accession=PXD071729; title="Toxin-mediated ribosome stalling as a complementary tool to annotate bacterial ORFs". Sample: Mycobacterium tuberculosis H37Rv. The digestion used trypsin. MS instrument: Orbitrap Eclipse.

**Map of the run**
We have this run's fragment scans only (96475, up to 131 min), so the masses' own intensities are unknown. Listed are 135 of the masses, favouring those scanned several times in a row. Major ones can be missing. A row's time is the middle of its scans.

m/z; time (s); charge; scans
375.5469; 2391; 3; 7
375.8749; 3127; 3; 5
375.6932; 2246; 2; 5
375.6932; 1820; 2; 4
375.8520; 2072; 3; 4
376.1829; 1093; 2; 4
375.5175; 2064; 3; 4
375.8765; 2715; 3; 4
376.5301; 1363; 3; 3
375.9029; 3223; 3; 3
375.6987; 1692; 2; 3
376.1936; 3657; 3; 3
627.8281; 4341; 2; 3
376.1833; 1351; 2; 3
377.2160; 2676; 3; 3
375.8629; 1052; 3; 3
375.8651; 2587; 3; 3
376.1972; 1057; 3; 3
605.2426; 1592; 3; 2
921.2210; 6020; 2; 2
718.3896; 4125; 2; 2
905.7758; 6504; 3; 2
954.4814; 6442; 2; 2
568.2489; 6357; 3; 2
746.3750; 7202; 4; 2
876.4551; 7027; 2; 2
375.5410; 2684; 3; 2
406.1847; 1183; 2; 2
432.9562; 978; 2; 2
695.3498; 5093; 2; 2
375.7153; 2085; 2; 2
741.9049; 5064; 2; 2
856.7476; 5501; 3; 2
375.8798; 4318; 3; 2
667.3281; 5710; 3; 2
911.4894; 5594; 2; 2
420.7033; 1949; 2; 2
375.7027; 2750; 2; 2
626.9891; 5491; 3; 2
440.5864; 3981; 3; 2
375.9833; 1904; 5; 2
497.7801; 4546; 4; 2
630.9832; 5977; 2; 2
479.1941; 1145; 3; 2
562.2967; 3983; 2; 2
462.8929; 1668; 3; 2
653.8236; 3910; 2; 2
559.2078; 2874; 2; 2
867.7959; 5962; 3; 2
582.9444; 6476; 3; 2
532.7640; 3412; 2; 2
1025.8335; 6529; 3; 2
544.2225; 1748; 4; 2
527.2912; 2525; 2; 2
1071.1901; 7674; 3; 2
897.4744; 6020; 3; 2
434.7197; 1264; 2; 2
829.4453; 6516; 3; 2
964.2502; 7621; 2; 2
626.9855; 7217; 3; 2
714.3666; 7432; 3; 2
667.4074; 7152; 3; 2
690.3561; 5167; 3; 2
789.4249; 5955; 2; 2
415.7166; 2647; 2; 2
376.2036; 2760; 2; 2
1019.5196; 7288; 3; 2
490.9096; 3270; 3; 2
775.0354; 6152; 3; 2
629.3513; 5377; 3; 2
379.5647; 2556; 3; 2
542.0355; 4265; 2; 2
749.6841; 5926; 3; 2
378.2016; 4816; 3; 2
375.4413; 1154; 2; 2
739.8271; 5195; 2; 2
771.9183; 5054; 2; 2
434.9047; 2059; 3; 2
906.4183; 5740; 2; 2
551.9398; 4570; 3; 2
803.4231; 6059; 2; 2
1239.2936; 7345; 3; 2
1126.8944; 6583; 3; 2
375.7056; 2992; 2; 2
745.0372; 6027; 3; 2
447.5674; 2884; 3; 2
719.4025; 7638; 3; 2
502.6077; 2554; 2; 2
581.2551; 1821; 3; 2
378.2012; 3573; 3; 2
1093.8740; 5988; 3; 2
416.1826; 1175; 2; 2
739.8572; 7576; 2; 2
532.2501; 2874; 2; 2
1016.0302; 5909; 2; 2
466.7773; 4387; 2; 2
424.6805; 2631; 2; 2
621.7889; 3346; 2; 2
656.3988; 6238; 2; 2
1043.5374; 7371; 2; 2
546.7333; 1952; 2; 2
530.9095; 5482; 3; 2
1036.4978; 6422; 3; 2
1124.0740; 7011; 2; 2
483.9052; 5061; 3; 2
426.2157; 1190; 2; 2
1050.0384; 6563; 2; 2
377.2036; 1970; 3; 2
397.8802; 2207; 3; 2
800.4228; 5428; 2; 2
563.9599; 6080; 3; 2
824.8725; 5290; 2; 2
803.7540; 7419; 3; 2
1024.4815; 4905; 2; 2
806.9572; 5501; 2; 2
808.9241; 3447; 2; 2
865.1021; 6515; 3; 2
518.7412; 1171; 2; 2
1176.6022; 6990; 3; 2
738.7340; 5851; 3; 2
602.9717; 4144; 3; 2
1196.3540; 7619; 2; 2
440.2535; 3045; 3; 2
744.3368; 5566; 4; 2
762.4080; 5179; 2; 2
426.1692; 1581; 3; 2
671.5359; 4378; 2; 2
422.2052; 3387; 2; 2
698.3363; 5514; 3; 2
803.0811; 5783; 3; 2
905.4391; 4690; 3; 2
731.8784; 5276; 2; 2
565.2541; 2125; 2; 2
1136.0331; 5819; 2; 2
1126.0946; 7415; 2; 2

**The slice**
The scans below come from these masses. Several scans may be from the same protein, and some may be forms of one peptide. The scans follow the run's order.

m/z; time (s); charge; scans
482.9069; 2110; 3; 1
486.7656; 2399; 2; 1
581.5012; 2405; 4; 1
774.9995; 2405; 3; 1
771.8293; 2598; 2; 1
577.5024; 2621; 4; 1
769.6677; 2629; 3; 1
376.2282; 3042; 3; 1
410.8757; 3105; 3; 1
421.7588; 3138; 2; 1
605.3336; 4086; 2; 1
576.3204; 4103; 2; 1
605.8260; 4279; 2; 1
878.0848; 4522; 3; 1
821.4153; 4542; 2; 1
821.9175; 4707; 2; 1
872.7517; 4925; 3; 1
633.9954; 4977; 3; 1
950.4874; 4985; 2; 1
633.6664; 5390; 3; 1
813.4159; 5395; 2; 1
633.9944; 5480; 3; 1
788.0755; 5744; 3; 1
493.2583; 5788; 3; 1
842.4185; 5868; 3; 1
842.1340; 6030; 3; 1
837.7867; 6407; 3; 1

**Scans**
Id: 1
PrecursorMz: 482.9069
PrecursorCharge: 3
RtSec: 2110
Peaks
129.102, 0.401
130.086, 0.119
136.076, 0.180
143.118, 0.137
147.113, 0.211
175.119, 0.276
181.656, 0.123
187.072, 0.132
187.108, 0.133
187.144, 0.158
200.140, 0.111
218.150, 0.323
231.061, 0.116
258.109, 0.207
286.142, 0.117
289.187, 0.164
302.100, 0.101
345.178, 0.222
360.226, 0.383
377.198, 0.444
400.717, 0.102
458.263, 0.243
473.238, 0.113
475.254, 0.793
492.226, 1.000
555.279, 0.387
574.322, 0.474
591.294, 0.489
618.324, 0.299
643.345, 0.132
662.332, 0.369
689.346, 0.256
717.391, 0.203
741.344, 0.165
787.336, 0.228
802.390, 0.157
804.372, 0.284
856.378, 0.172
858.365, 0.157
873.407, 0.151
Candidate sequences:
1) KTDLNAN[Deamidated]DVDAAAK (0.98)
Fragment assignments:
y1-H2O	129.102
y1-NH3	130.086
y1	147.113
AN[Deamidated] internal	187.072
y2-H2O	200.140
y2	218.150
N[Deamidated]D internal	231.061
DAA internal	258.109
VDA internal	286.142
y3	289.187
AN[Deamidated]D internal	302.100
b3	345.178
y4	360.226
b4	458.263
y5	475.254
b5-NH3	555.279
y6	574.322
b6	643.345
y7	689.346
b7-NH3	741.344
y8	804.372
b8-NH3	856.378
b8	873.407

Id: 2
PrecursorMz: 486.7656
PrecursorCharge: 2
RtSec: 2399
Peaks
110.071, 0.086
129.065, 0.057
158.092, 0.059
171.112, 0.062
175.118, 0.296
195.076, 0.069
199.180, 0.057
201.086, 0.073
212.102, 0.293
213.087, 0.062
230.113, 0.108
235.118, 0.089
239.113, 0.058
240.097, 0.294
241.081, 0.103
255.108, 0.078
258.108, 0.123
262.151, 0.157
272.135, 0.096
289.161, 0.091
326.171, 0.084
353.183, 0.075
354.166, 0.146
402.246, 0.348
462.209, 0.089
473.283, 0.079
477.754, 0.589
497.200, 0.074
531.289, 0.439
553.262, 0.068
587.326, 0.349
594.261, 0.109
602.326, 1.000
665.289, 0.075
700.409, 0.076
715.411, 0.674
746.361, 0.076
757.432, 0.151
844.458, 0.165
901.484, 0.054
Candidate sequences:
1) AGSGINNALR (0.99)
Fragment assignments:
b2	129.065
y1-NH3	158.092
y1	175.118
b4-H2O	255.108
y4	473.283
prec-H2O(2+)	477.754
y5	587.326
y6	700.409
y7	757.432
y8	844.458
y9	901.484

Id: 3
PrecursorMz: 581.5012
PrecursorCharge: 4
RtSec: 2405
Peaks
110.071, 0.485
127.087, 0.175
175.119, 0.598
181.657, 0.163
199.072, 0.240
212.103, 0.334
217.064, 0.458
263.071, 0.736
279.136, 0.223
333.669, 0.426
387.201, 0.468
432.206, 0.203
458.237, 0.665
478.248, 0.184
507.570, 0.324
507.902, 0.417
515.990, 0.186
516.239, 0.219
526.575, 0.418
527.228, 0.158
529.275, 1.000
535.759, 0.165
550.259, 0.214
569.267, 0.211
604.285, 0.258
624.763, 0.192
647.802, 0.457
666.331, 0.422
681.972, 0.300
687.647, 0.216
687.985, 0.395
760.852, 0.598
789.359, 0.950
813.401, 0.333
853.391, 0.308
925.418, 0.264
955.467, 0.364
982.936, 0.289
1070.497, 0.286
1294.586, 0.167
Candidate sequences:
1) M[Oxidation]DPNGSGAGPESHDAAFHAAPDR (0.99)
Fragment assignments:
imm(H)	110.071
y1	175.119
b2-CH4SO	199.072
PN internal	212.103
b2	263.071
y6(2+)	333.669
y3	387.201
y12(3+)	432.206
y4	458.237
y9(2+)	478.248
y14(3+)	507.570
y14(3+) iso1	507.902
y21(4+)	515.990
y21(4+) iso1	516.239
y15(3+)	526.575
y5	529.275
y10(2+)	535.759
y16(3+)	550.259
y17(3+)	569.267
y11(2+)	604.285
y12(2+)	647.802
y6	666.331
y21(3+)	687.647
y21(3+) iso1	687.985
y14(2+)	760.852
y15(2+)	789.359
y7	813.401
y17(2+)	853.391
y19(2+)	925.418
y9	955.467
y10	1070.497
y12	1294.586

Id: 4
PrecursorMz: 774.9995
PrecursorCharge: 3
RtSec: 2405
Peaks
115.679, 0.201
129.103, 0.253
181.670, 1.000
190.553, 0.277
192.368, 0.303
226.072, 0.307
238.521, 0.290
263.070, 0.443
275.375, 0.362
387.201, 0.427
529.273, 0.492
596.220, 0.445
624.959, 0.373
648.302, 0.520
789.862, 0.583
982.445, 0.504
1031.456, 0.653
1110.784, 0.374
The same neutral mass as scan 3, in a different charge state and at about the same time. Recurring here: that scan's b2, y3 and y5.
Candidate sequences:
1) M[Oxidation]DPNGSGAGPESHDAAFHAAPDR (0.60)
Fragment assignments:
b2	263.070
y3	387.201
y5	529.273
y20(2+)	982.445

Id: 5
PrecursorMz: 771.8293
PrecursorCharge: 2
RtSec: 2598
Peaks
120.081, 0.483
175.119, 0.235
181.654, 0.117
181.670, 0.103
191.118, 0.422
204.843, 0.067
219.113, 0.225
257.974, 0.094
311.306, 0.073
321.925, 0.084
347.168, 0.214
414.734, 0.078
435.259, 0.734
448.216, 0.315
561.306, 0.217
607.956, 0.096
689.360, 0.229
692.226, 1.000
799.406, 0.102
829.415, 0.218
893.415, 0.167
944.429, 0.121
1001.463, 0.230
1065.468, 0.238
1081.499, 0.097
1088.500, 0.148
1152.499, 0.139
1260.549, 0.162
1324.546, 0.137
Candidate sequences:
1) FAGDSGDGM[Oxidation]QLTGDR (0.99)
Fragment assignments:
imm(F)	120.081
y1	175.119
a2	191.118
b2	219.113
y3	347.168
y4	448.216
y5	561.306
y6	689.360
y8-CH4SO	829.415
y8	893.415
y10-CH4SO	1001.463
y10	1065.468
y11-CH4SO	1088.500
y11	1152.499
y13-CH4SO	1260.549
y13	1324.546

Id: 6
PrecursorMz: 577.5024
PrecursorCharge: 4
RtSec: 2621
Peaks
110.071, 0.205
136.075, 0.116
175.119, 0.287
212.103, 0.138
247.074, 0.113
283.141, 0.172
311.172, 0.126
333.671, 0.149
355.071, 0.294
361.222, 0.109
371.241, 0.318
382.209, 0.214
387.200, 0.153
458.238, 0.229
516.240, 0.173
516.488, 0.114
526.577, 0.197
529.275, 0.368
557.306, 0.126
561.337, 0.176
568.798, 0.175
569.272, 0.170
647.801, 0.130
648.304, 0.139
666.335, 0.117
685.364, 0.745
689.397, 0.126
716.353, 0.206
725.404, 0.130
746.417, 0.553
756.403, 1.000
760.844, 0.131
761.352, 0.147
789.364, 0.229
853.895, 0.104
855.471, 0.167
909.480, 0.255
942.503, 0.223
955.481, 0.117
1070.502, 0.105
Relative to scan 3, the neutral mass is about 16.00 Da lighter. Recurring here: scan 3's y6, y6(2+), y9, y10, y12(2+), y14(2+), y15(2+) and y15(3+). Shifted by that mass: that scan's b2 to 247.074.
Candidate sequences:
1) MDPNGSGAGPESHDAAFHAAPDR (0.99)
Fragment assignments:
imm(H)	110.071
y1	175.119
b2	247.074
GAGP internal	283.141
y6(2+)	333.671
y3	387.200
y4	458.238
y15(3+)	526.577
y5	529.275
y12(2+)	647.801
y12(2+) iso1	648.304
y6	666.335
y14(2+)	760.844
y14(2+) iso1	761.352
y15(2+)	789.364
y9	955.481
y10	1070.502
Probable co-eluting peptide: AAASVAGAADPVR (2+, m/z 578.31): y3 371.241, y5 557.306, y7 685.364, y8 756.403, y9 855.471, y10 942.503

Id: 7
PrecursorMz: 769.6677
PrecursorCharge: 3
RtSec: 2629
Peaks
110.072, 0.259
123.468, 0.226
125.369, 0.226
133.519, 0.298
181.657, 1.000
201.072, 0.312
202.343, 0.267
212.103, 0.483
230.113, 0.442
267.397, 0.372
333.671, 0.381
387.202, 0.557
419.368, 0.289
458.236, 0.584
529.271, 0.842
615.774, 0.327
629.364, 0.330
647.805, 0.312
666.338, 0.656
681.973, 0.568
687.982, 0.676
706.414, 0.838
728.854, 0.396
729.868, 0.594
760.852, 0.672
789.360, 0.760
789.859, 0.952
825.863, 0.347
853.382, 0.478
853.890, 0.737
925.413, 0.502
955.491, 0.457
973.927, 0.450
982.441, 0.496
The same neutral mass as scan 6, at another charge and at about the same time. The peaks in common include that scan's y4, y5, y6, y6(2+), y9, y12(2+), y14(2+) and y15(2+).
Candidate sequences:
1) MDPNGSGAGPESHDAAFHAAPDR (0.99)
Fragment assignments:
imm(H)	110.072
PN internal	212.103
y6(2+)	333.671
y3	387.202
y4	458.236
y5	529.271
y12(2+)	647.805
y6	666.338
y14(2+)	760.852
y15(2+)	789.360
y15(2+) iso1	789.859
y17(2+)	853.382
y17(2+) iso1	853.890
y19(2+)	925.413
y9	955.491
y20-NH3(2+)	973.927
y20(2+)	982.441

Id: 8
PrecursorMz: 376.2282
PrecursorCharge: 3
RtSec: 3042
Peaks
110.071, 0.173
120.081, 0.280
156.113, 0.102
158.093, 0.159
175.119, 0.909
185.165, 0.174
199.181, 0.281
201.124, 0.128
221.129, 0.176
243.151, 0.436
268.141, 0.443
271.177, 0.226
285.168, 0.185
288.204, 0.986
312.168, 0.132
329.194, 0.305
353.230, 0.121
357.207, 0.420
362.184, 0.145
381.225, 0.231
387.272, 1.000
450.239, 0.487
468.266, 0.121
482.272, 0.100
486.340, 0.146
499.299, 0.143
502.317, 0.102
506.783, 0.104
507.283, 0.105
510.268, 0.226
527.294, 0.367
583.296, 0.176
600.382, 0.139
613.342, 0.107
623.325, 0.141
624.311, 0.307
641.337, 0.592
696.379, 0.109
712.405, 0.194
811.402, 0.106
Candidate sequences:
1) QRLENVVIR (0.99)
Fragment assignments:
y1-NH3	158.093
y1	175.119
b2-NH3	268.141
y2-NH3	271.177
b2	285.168
y2	288.204
b5-H2O(2+)	312.168
b3-NH3	381.225
y3	387.272
b8-NH3(2+)	468.266
y4	486.340
a4	499.299
b4-NH3	510.268
b4	527.294
y5	600.382
a5	613.342
b5-H2O	623.325
b5-NH3	624.311
b5	641.337
y6-NH3	712.405

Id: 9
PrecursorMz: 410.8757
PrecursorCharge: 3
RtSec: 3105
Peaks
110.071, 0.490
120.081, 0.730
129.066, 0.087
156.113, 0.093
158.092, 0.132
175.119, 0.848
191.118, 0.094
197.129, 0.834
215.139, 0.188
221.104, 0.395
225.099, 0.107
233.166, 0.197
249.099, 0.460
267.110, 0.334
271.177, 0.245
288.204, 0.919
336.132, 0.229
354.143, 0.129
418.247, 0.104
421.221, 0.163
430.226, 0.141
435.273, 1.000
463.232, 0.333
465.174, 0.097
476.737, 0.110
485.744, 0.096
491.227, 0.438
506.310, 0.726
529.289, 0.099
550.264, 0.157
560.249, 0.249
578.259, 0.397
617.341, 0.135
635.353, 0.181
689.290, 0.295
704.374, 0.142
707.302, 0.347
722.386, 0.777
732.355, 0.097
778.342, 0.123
Candidate sequences:
1) ELEHSEAFIR (0.99)
Fragment assignments:
imm(H)	110.071
imm(F)	120.081
y1-NH3	158.092
y1	175.119
a2	215.139
HS internal	225.099
EH-H2O internal	249.099
EH internal	267.110
y2-NH3	271.177
y2	288.204
EHS-H2O internal	336.132
EHS internal	354.143
y3-NH3	418.247
y7-H2O(2+)	421.221
y7(2+)	430.226
y3	435.273
y8-H2O(2+)	485.744
b4-H2O	491.227
y4	506.310
b5-H2O	578.259
y5-H2O	617.341
y5	635.353
y6-H2O	704.374
b6-H2O	707.302
y6	722.386
b7-H2O	778.342

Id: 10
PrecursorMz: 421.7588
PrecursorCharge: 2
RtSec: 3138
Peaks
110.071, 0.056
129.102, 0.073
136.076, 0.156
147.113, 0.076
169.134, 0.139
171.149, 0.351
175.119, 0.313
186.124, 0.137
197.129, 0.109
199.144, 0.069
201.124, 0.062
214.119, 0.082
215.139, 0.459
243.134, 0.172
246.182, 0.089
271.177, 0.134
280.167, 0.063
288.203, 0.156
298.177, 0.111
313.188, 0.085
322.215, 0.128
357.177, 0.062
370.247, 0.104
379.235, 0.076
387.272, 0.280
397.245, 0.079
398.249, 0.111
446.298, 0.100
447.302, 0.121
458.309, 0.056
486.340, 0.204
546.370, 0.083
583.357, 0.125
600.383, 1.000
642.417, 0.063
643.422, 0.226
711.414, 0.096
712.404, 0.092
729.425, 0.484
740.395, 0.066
Relative to scan 8, the neutral mass is about 284.16 Da lighter. Recurring here: scan 8's y1, y2, y3, y4 and y5. Moved by the same mass: scan 8's b4 to 243.134 (b2 here), b5 to 357.177 (b3 here).
Candidate sequences:
1) LENVVIR (0.99)
Fragment assignments:
VV-CO internal	171.149
y1	175.119
NV-CO internal	186.124
VV internal	199.144
NV internal	214.119
a2	215.139
b2	243.134
y2-NH3	271.177
y2	288.203
NVV internal	313.188
b3	357.177
y3-NH3	370.247
y3	387.272
y4	486.340
y5-NH3	583.357
y5	600.383
y6-H2O	711.414
y6-NH3	712.404
y6	729.425

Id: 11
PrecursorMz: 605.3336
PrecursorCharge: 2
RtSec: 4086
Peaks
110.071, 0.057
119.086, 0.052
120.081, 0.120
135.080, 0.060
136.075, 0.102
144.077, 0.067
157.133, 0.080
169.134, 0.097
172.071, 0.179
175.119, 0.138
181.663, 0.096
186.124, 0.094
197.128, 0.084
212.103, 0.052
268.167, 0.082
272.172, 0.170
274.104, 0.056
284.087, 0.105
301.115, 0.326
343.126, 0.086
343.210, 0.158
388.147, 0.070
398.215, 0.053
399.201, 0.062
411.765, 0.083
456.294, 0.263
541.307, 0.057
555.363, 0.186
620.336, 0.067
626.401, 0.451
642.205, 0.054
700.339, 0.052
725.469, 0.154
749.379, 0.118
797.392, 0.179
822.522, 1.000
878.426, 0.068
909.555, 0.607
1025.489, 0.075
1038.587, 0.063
Candidate sequences:
1) NGESPVAVLAPR (0.99)
Fragment assignments:
a2	144.077
PV-CO internal	169.134
b2	172.071
y1	175.119
PV internal	197.128
PVA internal	268.167
y2	272.172
GES internal	274.104
b3-NH3	284.087
b3	301.115
y3	343.210
b4	388.147
y8(2+)	411.765
y4	456.294
y5	555.363
y6	626.401
y7	725.469
y8	822.522
y9	909.555

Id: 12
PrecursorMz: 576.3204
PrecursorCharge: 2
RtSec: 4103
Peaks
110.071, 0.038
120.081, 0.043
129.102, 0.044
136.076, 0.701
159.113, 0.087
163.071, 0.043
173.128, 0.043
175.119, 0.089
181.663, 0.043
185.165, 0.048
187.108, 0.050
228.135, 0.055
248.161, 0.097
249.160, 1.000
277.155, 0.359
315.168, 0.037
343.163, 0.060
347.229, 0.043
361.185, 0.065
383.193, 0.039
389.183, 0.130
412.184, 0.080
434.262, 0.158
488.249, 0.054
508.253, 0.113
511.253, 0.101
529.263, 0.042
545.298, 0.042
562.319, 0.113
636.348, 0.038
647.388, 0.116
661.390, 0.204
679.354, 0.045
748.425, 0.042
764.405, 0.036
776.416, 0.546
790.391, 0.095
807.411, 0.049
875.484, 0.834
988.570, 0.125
Candidate sequences:
1) YLVDVQSVTK (0.99)
Fragment assignments:
y1-H2O	129.102
imm(Y)	136.076
SV-CO internal	159.113
SV internal	187.108
VQ internal	228.135
y2	248.161
a2	249.160
b2	277.155
VQS internal	315.168
DVQ internal	343.163
y3	347.229
y4	434.262
y5-NH3	545.298
y5	562.319
y6	661.390
y7	776.416
y8	875.484
y9	988.570

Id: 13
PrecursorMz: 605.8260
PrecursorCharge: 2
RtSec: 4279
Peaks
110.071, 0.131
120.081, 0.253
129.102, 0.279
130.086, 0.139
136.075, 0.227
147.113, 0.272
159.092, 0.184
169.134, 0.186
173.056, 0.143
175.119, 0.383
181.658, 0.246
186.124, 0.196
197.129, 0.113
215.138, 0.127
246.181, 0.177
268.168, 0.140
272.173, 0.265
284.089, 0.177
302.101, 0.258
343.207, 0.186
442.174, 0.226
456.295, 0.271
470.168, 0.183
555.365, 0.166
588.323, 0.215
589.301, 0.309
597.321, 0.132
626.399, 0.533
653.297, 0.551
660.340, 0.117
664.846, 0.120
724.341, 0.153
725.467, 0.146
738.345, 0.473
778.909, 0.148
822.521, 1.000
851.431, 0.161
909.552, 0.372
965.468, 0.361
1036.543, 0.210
Relative to scan 11, the neutral mass is about 0.98 Da heavier. The peaks in common include that scan's y2, y3, y4, y5, y6, y7, y8 and y9. Moved by the same mass: scan 11's b2 to 173.056, b3 to 302.101.
Candidate sequences:
1) N[Deamidated]GESPVAVLAPR (0.98)
Fragment assignments:
PV-CO internal	169.134
b2	173.056
y1	175.119
PV internal	197.129
PVA internal	268.168
y2	272.173
b3-H2O	284.089
b3	302.101
y3	343.207
y4	456.295
y5	555.365
prec-NH3(2+)	597.321
y6	626.399
y7	725.467
y8	822.521
y9	909.552
b11	1036.543

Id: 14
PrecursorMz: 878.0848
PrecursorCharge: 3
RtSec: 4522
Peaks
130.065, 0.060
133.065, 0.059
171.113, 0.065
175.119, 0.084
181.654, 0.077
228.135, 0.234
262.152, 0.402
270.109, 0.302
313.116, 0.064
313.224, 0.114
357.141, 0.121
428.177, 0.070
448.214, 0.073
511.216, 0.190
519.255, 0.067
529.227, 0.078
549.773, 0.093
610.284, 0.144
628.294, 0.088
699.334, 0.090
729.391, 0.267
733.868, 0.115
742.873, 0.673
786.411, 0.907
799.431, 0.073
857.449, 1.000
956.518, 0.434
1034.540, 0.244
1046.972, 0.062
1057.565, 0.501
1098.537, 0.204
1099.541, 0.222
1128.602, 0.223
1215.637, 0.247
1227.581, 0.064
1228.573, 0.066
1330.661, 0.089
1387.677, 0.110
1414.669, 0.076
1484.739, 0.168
Candidate sequences:
1) IGGLEAANGSGDISYEPTNHDLM[Oxidation]VR (0.60)
Fragment assignments:
b2	171.113
y1	175.119
b3	228.135
y9(2+)	549.773
y9-CH4SO	1034.540
y9	1098.537
y9 iso1	1099.541
y10	1227.581

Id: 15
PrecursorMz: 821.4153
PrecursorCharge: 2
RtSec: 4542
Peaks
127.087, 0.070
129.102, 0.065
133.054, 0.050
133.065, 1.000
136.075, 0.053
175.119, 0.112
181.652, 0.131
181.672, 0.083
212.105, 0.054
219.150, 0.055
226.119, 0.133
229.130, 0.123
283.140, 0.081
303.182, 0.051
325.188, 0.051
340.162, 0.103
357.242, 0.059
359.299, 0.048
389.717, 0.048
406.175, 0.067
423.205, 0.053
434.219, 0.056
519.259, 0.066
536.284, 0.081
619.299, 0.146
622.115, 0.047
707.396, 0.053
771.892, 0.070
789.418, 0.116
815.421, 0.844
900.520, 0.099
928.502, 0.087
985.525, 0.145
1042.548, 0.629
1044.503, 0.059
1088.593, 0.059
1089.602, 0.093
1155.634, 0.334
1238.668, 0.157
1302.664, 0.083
Candidate sequences:
1) GPGQM[Oxidation]LGGLPVGQMGAR (0.99)
Fragment assignments:
a2	127.087
y1	175.119
b3	212.105
y2-NH3	229.130
PGQ internal	283.140
GGLP internal	325.188
b4	340.162
y4	434.219
b6-CH4SO	536.284
y6	619.299
prec-CH4SO(2+)	789.418
y8	815.421
y9	928.502
y10	985.525
y11	1042.548
y12	1155.634
y13-CH4SO	1238.668
y13	1302.664

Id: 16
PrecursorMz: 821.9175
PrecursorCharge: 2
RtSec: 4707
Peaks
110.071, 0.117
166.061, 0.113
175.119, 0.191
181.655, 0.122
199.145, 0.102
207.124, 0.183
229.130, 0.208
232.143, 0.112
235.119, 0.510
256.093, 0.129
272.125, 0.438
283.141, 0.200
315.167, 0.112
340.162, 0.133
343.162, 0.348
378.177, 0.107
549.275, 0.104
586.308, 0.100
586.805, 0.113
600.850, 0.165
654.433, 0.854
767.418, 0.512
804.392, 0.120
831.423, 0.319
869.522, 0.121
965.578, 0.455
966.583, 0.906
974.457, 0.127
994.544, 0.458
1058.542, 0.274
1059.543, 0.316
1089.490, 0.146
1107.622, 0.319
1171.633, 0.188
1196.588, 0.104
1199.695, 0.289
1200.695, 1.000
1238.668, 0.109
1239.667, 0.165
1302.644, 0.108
Candidate sequences:
1) GPGQMLGGLPVGQM[Oxidation]GAR via the M+1 peak (0.55)
Fragment assignments:
y1	175.119
y2-NH3	229.130
b4	340.162
y12(2+)	586.308
y12(2+) iso1	586.805
y8-CH4SO	767.418
y8	831.423
y11-CH4SO	994.544
y11	1058.542
y11 iso1	1059.543
y12-CH4SO	1107.622
y12	1171.633
y13-CH4SO	1238.668
y13-CH4SO iso1	1239.667
y13	1302.644

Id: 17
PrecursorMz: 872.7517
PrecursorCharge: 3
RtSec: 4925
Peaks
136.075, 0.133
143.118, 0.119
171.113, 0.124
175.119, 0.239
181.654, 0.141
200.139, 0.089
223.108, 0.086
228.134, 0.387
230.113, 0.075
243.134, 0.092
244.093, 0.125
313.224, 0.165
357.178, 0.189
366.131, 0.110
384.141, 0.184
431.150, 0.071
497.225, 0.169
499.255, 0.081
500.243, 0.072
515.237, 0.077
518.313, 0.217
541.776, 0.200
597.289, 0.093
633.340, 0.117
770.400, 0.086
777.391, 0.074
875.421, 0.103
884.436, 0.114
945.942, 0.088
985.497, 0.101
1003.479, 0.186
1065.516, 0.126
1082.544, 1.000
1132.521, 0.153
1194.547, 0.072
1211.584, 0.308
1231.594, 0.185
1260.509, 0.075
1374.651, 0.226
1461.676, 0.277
Candidate sequences:
1) IGGLEAANGSGDISYEPTNHDLMVR (0.99)
Fragment assignments:
imm(Y)	136.075
a2	143.118
b2	171.113
y1	175.119
a3	200.139
b3	228.134
LE internal	243.134
GGLE internal	357.178
y4	518.313
y9(2+)	541.776
y10-H2O(2+)	597.289
y5	633.340
y6	770.400
y7	884.436
y17(2+)	945.942
y8	985.497
y9-NH3	1065.516
y9	1082.544
y10-NH3	1194.547
y10	1211.584
y11	1374.651
y12	1461.676

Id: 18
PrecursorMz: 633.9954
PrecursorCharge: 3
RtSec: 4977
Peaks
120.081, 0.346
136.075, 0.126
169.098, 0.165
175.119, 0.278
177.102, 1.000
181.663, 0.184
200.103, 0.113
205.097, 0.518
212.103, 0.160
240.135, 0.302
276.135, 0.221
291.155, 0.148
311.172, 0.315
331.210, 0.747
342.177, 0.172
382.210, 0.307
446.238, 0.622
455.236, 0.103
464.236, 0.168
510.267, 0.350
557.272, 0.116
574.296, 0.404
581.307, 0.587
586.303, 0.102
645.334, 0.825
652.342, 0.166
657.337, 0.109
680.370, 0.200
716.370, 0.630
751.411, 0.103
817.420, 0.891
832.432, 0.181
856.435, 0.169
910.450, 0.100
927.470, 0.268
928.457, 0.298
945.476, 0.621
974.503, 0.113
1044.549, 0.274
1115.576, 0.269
Candidate sequences:
1) GFAPAAAAQAVQTAAQN[Deamidated]GVR (0.99)
Fragment assignments:
imm(F)	120.081
AP internal	169.098
y1	175.119
a2	177.102
AQ internal	200.103
b2	205.097
APA internal	240.135
b3	276.135
APAA internal	311.172
y3	331.210
AAAQ internal	342.177
PAAAA internal	382.210
y4	446.238
y9-H2O(2+)	464.236
PAAAAQ internal	510.267
y5-NH3	557.272
y5	574.296
b7	586.303
y6	645.334
b8	657.337
y7	716.370
y8	817.420
b10	856.435
y9-H2O	927.470
y9-NH3	928.457
y9	945.476
y10	1044.549
y11	1115.576

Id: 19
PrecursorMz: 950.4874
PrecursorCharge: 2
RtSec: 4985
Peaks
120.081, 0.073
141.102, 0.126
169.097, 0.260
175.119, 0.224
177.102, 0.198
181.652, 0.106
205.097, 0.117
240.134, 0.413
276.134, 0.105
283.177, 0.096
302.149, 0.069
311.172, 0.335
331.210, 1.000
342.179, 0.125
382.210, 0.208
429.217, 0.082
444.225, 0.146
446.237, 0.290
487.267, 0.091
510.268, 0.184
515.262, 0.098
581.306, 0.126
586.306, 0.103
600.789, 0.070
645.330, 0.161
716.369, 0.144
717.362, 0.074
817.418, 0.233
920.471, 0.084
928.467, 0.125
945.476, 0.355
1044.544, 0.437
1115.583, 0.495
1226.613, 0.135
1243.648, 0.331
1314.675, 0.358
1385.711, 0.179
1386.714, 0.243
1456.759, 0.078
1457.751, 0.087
The same neutral mass as scan 18, at another charge and at about the same time. Shared peaks include that scan's y3, y4, y6, y7, y8, y9, y10 and y11.
Candidate sequences:
1) GFAPAAAAQAVQTAAQN[Deamidated]GVR (0.99)
Fragment assignments:
imm(F)	120.081
AP-CO internal	141.102
AP internal	169.097
y1	175.119
a2	177.102
b2	205.097
APA internal	240.134
b3	276.134
APAA internal	311.172
y3	331.210
AAAQ internal	342.179
PAAAA internal	382.210
b5	444.225
y4	446.237
a6	487.267
PAAAAQ internal	510.268
b6	515.262
y6	645.330
y7	716.369
y8	817.418
y9	945.476
y10	1044.544
y11	1115.583
y12-NH3	1226.613
y12	1243.648
y13	1314.675
y14	1385.711
y14 iso1	1386.714
y15	1456.759
y15 iso1	1457.751

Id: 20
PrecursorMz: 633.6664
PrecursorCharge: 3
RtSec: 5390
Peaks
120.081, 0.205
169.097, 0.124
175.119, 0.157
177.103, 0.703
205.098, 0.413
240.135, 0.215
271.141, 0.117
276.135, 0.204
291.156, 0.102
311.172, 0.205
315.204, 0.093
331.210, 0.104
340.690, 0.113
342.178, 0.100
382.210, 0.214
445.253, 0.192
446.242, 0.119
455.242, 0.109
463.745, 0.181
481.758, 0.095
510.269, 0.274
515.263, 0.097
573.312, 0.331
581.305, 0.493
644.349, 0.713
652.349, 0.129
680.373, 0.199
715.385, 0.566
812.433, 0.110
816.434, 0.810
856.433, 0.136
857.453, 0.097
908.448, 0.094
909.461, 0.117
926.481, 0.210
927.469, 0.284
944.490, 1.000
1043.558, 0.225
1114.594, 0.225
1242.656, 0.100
Compared with scan 19, the neutral mass is about 0.98 Da lighter. Shared peaks include scan 19's b2, b3, b6, y1 and y3. Moved by the same mass: scan 19's y4 to 445.253, y6 to 644.349, y7 to 715.385, y8 to 816.434, y9 to 944.490.
Candidate sequences:
1) GFAPAAAAQAVQTAAQNGVR (0.99)
Fragment assignments:
imm(F)	120.081
AP internal	169.097
y1	175.119
a2	177.103
b2	205.098
APA internal	240.135
AAQ internal	271.141
b3	276.135
APAA internal	311.172
y3	331.210
AAAQ internal	342.178
PAAAA internal	382.210
y4	445.253
y9-H2O(2+)	463.745
PAAAAQ internal	510.269
b6	515.263
y5	573.312
y6	644.349
y7	715.385
y17(2+)	812.433
y8	816.434
b10	856.433
y9-H2O	926.481
y9-NH3	927.469
y9	944.490
y10	1043.558
y11	1114.594
y12	1242.656

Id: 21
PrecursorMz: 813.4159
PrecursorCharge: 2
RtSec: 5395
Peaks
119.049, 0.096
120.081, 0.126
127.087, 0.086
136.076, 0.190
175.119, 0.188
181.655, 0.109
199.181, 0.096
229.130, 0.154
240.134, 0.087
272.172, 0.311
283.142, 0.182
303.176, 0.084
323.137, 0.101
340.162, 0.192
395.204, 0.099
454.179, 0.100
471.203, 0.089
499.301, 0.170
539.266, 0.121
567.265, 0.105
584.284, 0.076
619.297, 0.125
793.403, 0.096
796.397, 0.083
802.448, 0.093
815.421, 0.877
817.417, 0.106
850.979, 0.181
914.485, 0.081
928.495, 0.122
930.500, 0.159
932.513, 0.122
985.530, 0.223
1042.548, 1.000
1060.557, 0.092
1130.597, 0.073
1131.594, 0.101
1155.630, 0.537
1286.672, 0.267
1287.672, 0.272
Compared with scan 15, the neutral mass is about 16.00 Da lighter. Recurring here: scan 15's b4, y1, y6, y8, y9, y10, y11 and y12. Shifted by that mass: scan 15's y13 to 1286.672.
Candidate sequences:
1) GPGQMLGGLPVGQMGAR (0.99)
Fragment assignments:
a2	127.087
y1	175.119
y2-NH3	229.130
PGQ internal	283.142
y3	303.176
b4-NH3	323.137
b4	340.162
b5-NH3	454.179
b5	471.203
b6-NH3	567.265
b6	584.284
y6	619.297
b9-H2O	793.403
y8	815.421
y9	928.495
y10	985.530
y11	1042.548
y12	1155.630
y13	1286.672
y13 iso1	1287.672

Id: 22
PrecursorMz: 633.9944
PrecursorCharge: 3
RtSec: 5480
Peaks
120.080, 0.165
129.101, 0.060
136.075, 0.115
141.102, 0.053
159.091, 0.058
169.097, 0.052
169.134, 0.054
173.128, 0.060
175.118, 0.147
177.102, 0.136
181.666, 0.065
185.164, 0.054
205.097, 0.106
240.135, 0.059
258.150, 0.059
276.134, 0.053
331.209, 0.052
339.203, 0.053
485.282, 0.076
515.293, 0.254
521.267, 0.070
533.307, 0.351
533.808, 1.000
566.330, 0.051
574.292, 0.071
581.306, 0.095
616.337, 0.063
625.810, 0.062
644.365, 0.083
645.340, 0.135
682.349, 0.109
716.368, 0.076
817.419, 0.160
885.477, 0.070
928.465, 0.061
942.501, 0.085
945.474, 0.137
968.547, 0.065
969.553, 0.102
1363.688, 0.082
The same neutral mass as scan 19, in a different charge state, but 8 min later. The peaks in common include that scan's b2, b3, y1, y3, y7, y8 and y9.
Candidate sequences:
1) GFAPAAAAQAVQTAAQN[Deamidated]GVR (0.85)
Fragment assignments:
imm(F)	120.080
y1	175.118
a2	177.102
b2	205.097
APA internal	240.135
b3	276.134
y3	331.209
y5	574.292
y7	716.368
y8	817.419
y9	945.474

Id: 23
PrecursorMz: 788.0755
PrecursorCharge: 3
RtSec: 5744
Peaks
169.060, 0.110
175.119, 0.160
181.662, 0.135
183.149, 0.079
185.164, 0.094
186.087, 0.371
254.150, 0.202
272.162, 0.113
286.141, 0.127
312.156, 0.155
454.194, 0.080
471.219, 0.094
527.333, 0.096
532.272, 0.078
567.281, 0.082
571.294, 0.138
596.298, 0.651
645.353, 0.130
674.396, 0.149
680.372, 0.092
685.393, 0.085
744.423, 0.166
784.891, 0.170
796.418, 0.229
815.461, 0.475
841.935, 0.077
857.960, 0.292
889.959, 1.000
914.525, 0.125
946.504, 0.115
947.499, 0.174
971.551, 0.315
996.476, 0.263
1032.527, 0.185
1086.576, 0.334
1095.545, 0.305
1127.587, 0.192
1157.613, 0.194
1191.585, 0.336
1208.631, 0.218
Candidate sequences:
1) ANIGDLPLGGM[Oxidation]VIVNSDEFTKR (0.90)
Fragment assignments:
b2-NH3	169.060
y1	175.119
b2	186.087
IGD internal	286.141
b5-NH3	454.194
b5	471.219
b6-NH3	567.281
PLGGM[Oxidation]V internal	571.294
y10-NH3(2+)	596.298
y5	680.372
y14(2+)	784.891
y16-CH4SO(2+)	857.960
y16(2+)	889.959
y17(2+)	946.504
y8	996.476
y19(2+)	1032.527
y9	1095.545
y10	1208.631

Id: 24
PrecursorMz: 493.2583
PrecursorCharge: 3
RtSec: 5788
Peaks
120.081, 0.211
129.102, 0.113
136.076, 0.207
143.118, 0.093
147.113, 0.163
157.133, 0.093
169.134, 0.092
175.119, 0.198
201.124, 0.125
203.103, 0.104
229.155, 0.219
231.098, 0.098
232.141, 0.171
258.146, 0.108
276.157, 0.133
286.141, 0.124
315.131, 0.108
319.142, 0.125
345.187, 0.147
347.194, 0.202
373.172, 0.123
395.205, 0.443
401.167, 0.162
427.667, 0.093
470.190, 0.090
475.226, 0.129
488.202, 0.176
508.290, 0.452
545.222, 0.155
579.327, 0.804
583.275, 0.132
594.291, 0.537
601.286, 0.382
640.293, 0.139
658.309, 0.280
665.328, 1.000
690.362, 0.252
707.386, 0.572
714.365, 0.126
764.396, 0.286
Candidate sequences:
1) TEQADLLQALYGR (0.99)
Fragment assignments:
imm(Y)	136.076
y1	175.119
a2	203.103
b2	231.098
y2	232.141
QAD internal	315.131
y3	395.205
y4	508.290
b5	545.222
y5	579.327
b6-H2O	640.293
b6	658.309
y6-NH3	690.362
y6	707.386

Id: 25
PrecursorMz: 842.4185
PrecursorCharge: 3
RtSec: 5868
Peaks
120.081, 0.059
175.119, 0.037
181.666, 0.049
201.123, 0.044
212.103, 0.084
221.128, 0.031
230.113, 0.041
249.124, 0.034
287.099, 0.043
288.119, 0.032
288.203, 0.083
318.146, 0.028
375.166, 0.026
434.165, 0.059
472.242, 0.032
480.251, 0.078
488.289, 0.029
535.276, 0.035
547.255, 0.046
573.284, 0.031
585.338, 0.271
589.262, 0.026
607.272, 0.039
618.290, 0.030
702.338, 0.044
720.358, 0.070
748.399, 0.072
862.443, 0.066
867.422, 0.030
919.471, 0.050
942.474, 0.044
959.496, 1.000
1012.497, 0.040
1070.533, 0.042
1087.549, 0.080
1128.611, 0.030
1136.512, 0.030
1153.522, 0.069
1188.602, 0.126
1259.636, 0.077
Candidate sequences:
1) FTSEAALFGNDLATQPNYPAEIR (0.99)
Fragment assignments:
imm(F)	120.081
y1	175.119
PN internal	212.103
a2	221.128
TQ internal	230.113
b2	249.124
GND internal	287.099
SEA internal	288.119
y2	288.203
b3-H2O	318.146
PNY internal	375.166
FGND internal	434.165
y8(2+)	480.251
y4	488.289
y9-H2O(2+)	535.276
y5	585.338
b6-H2O	589.262
b6	607.272
b7-H2O	702.338
b7	720.358
y6	748.399
y7	862.443
b8	867.422
y8-NH3	942.474
y8	959.496
y9-NH3	1070.533
y9	1087.549
b11	1153.522
y10	1188.602
y11	1259.636

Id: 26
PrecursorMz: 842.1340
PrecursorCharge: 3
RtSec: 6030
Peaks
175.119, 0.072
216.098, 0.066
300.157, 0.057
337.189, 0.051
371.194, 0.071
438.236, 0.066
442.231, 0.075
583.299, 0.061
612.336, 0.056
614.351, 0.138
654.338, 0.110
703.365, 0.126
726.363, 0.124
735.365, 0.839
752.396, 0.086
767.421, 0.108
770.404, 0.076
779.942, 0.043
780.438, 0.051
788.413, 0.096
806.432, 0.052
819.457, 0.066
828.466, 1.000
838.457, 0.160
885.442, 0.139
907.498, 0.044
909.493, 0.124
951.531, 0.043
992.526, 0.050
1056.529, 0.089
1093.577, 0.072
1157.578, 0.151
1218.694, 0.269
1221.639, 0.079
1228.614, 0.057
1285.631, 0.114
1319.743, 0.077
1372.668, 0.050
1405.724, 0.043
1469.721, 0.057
Candidate sequences:
1) AEVAALGVSAPPAATPGLLEVVQHAR (0.90)
Fragment assignments:
y1	175.119
b3	300.157
APPA internal	337.189
b4	371.194
PPAAT internal	438.236
b5	442.231
b7	612.336
y15(2+)	779.942
b9-H2O	780.438
y16-H2O(2+)	819.457
y16(2+)	828.466
y7	838.457
y18(2+)	907.498
y8	951.531
y11	1218.694
y12	1319.743
Probable co-eluting peptide: TNPSGATM[Oxidation]AALANFFR (2+, m/z 842.91): b2 216.098, y4 583.299, y5 654.338, y6 767.421, y8 909.493, y9 1056.529, y10 1157.578, y11 1228.614, y12 1285.631, y13 1372.668, y14 1469.721

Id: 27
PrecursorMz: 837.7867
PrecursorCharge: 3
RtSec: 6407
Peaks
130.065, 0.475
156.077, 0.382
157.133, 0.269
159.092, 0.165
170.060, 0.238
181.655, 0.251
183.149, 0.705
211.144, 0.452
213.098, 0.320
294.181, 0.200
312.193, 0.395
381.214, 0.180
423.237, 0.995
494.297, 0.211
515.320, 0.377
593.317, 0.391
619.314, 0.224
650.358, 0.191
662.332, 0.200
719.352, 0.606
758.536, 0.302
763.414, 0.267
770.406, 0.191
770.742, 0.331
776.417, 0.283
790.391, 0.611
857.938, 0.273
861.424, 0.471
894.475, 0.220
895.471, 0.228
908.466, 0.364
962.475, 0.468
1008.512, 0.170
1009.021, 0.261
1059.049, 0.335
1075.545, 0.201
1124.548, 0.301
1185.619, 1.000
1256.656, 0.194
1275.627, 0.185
Candidate sequences:
1) ALPLTSLTSAAQTAPGHMLGGLPLGH (0.90)
Fragment assignments:
y1	156.077
a2	157.133
y2	213.098
PLT-H2O internal	294.181
PLT internal	312.193
y4	423.237
y12(2+)	593.317
y7	650.358
y18(2+)	857.938
y9	894.475
y9 iso1	895.471
y19(2+)	908.466
y21(2+)	1008.512
y21(2+) iso1	1009.021
y22(2+)	1059.049
y12	1185.619
y13	1256.656

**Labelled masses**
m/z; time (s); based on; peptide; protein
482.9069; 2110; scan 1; KTDLNAN[Deamidated]DVDAAAK; rplK
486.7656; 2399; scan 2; AGSGINNALR; a variant or close relative of PPE18
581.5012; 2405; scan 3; M[Oxidation]DPNGSGAGPESHDAAFHAAPDR; korA
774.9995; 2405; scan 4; M[Oxidation]DPNGSGAGPESHDAAFHAAPDR (uncertain); korA, if the peptide is right
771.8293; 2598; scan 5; FAGDSGDGM[Oxidation]QLTGDR; korA
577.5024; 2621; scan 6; MDPNGSGAGPESHDAAFHAAPDR; korA
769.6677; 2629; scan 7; MDPNGSGAGPESHDAAFHAAPDR; korA
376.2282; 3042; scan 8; QRLENVVIR; korA
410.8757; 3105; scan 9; ELEHSEAFIR; korA
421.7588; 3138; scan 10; LENVVIR; korA
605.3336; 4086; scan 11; NGESPVAVLAPR; korA
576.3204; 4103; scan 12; YLVDVQSVTK; korA
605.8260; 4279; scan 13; N[Deamidated]GESPVAVLAPR; korA
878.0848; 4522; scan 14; IGGLEAANGSGDISYEPTNHDLM[Oxidation]VR (uncertain); korA, if the peptide is right
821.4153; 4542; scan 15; GPGQM[Oxidation]LGGLPVGQMGAR; PPE18
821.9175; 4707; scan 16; GPGQMLGGLPVGQM[Oxidation]GAR via the M+1 peak (uncertain); PPE18, if the peptide is right
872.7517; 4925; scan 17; IGGLEAANGSGDISYEPTNHDLMVR; korA
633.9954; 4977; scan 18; GFAPAAAAQAVQTAAQN[Deamidated]GVR; PPE18
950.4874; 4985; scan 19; GFAPAAAAQAVQTAAQN[Deamidated]GVR; PPE18
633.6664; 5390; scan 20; GFAPAAAAQAVQTAAQNGVR; PPE18
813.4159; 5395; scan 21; GPGQMLGGLPVGQMGAR; PPE18
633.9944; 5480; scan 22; GFAPAAAAQAVQTAAQN[Deamidated]GVR; PPE18
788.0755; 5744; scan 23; ANIGDLPLGGM[Oxidation]VIVNSDEFTKR; korA
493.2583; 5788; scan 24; TEQADLLQALYGR; korA
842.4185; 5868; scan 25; FTSEAALFGNDLATQPNYPAEIR; korA
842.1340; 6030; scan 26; AEVAALGVSAPPAATPGLLEVVQHAR; Rv1476
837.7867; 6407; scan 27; ALPLTSLTSAAQTAPGHMLGGLPLGH; a variant or close relative of PPE18

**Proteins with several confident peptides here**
- Scans 2, 15, 18, 19, 20, 21, 22 and 27: 4 peptides of PPE family protein PPE18 (PPE18, L7N675) or of its close relatives. Scan 16 may belong here too.
- Scans 3, 5, 6, 7, 8, 9, 10, 11, 12, 13, 17, 23, 24 and 25: 11 peptides of 2-oxoglutarate oxidoreductase subunit KorA (korA, O53182). These scans cover residues 1-70, 111-132, 196-205, 369-393, 479-503 and 597-606 of its 653 residues. Scans 4 and 14 may belong here too.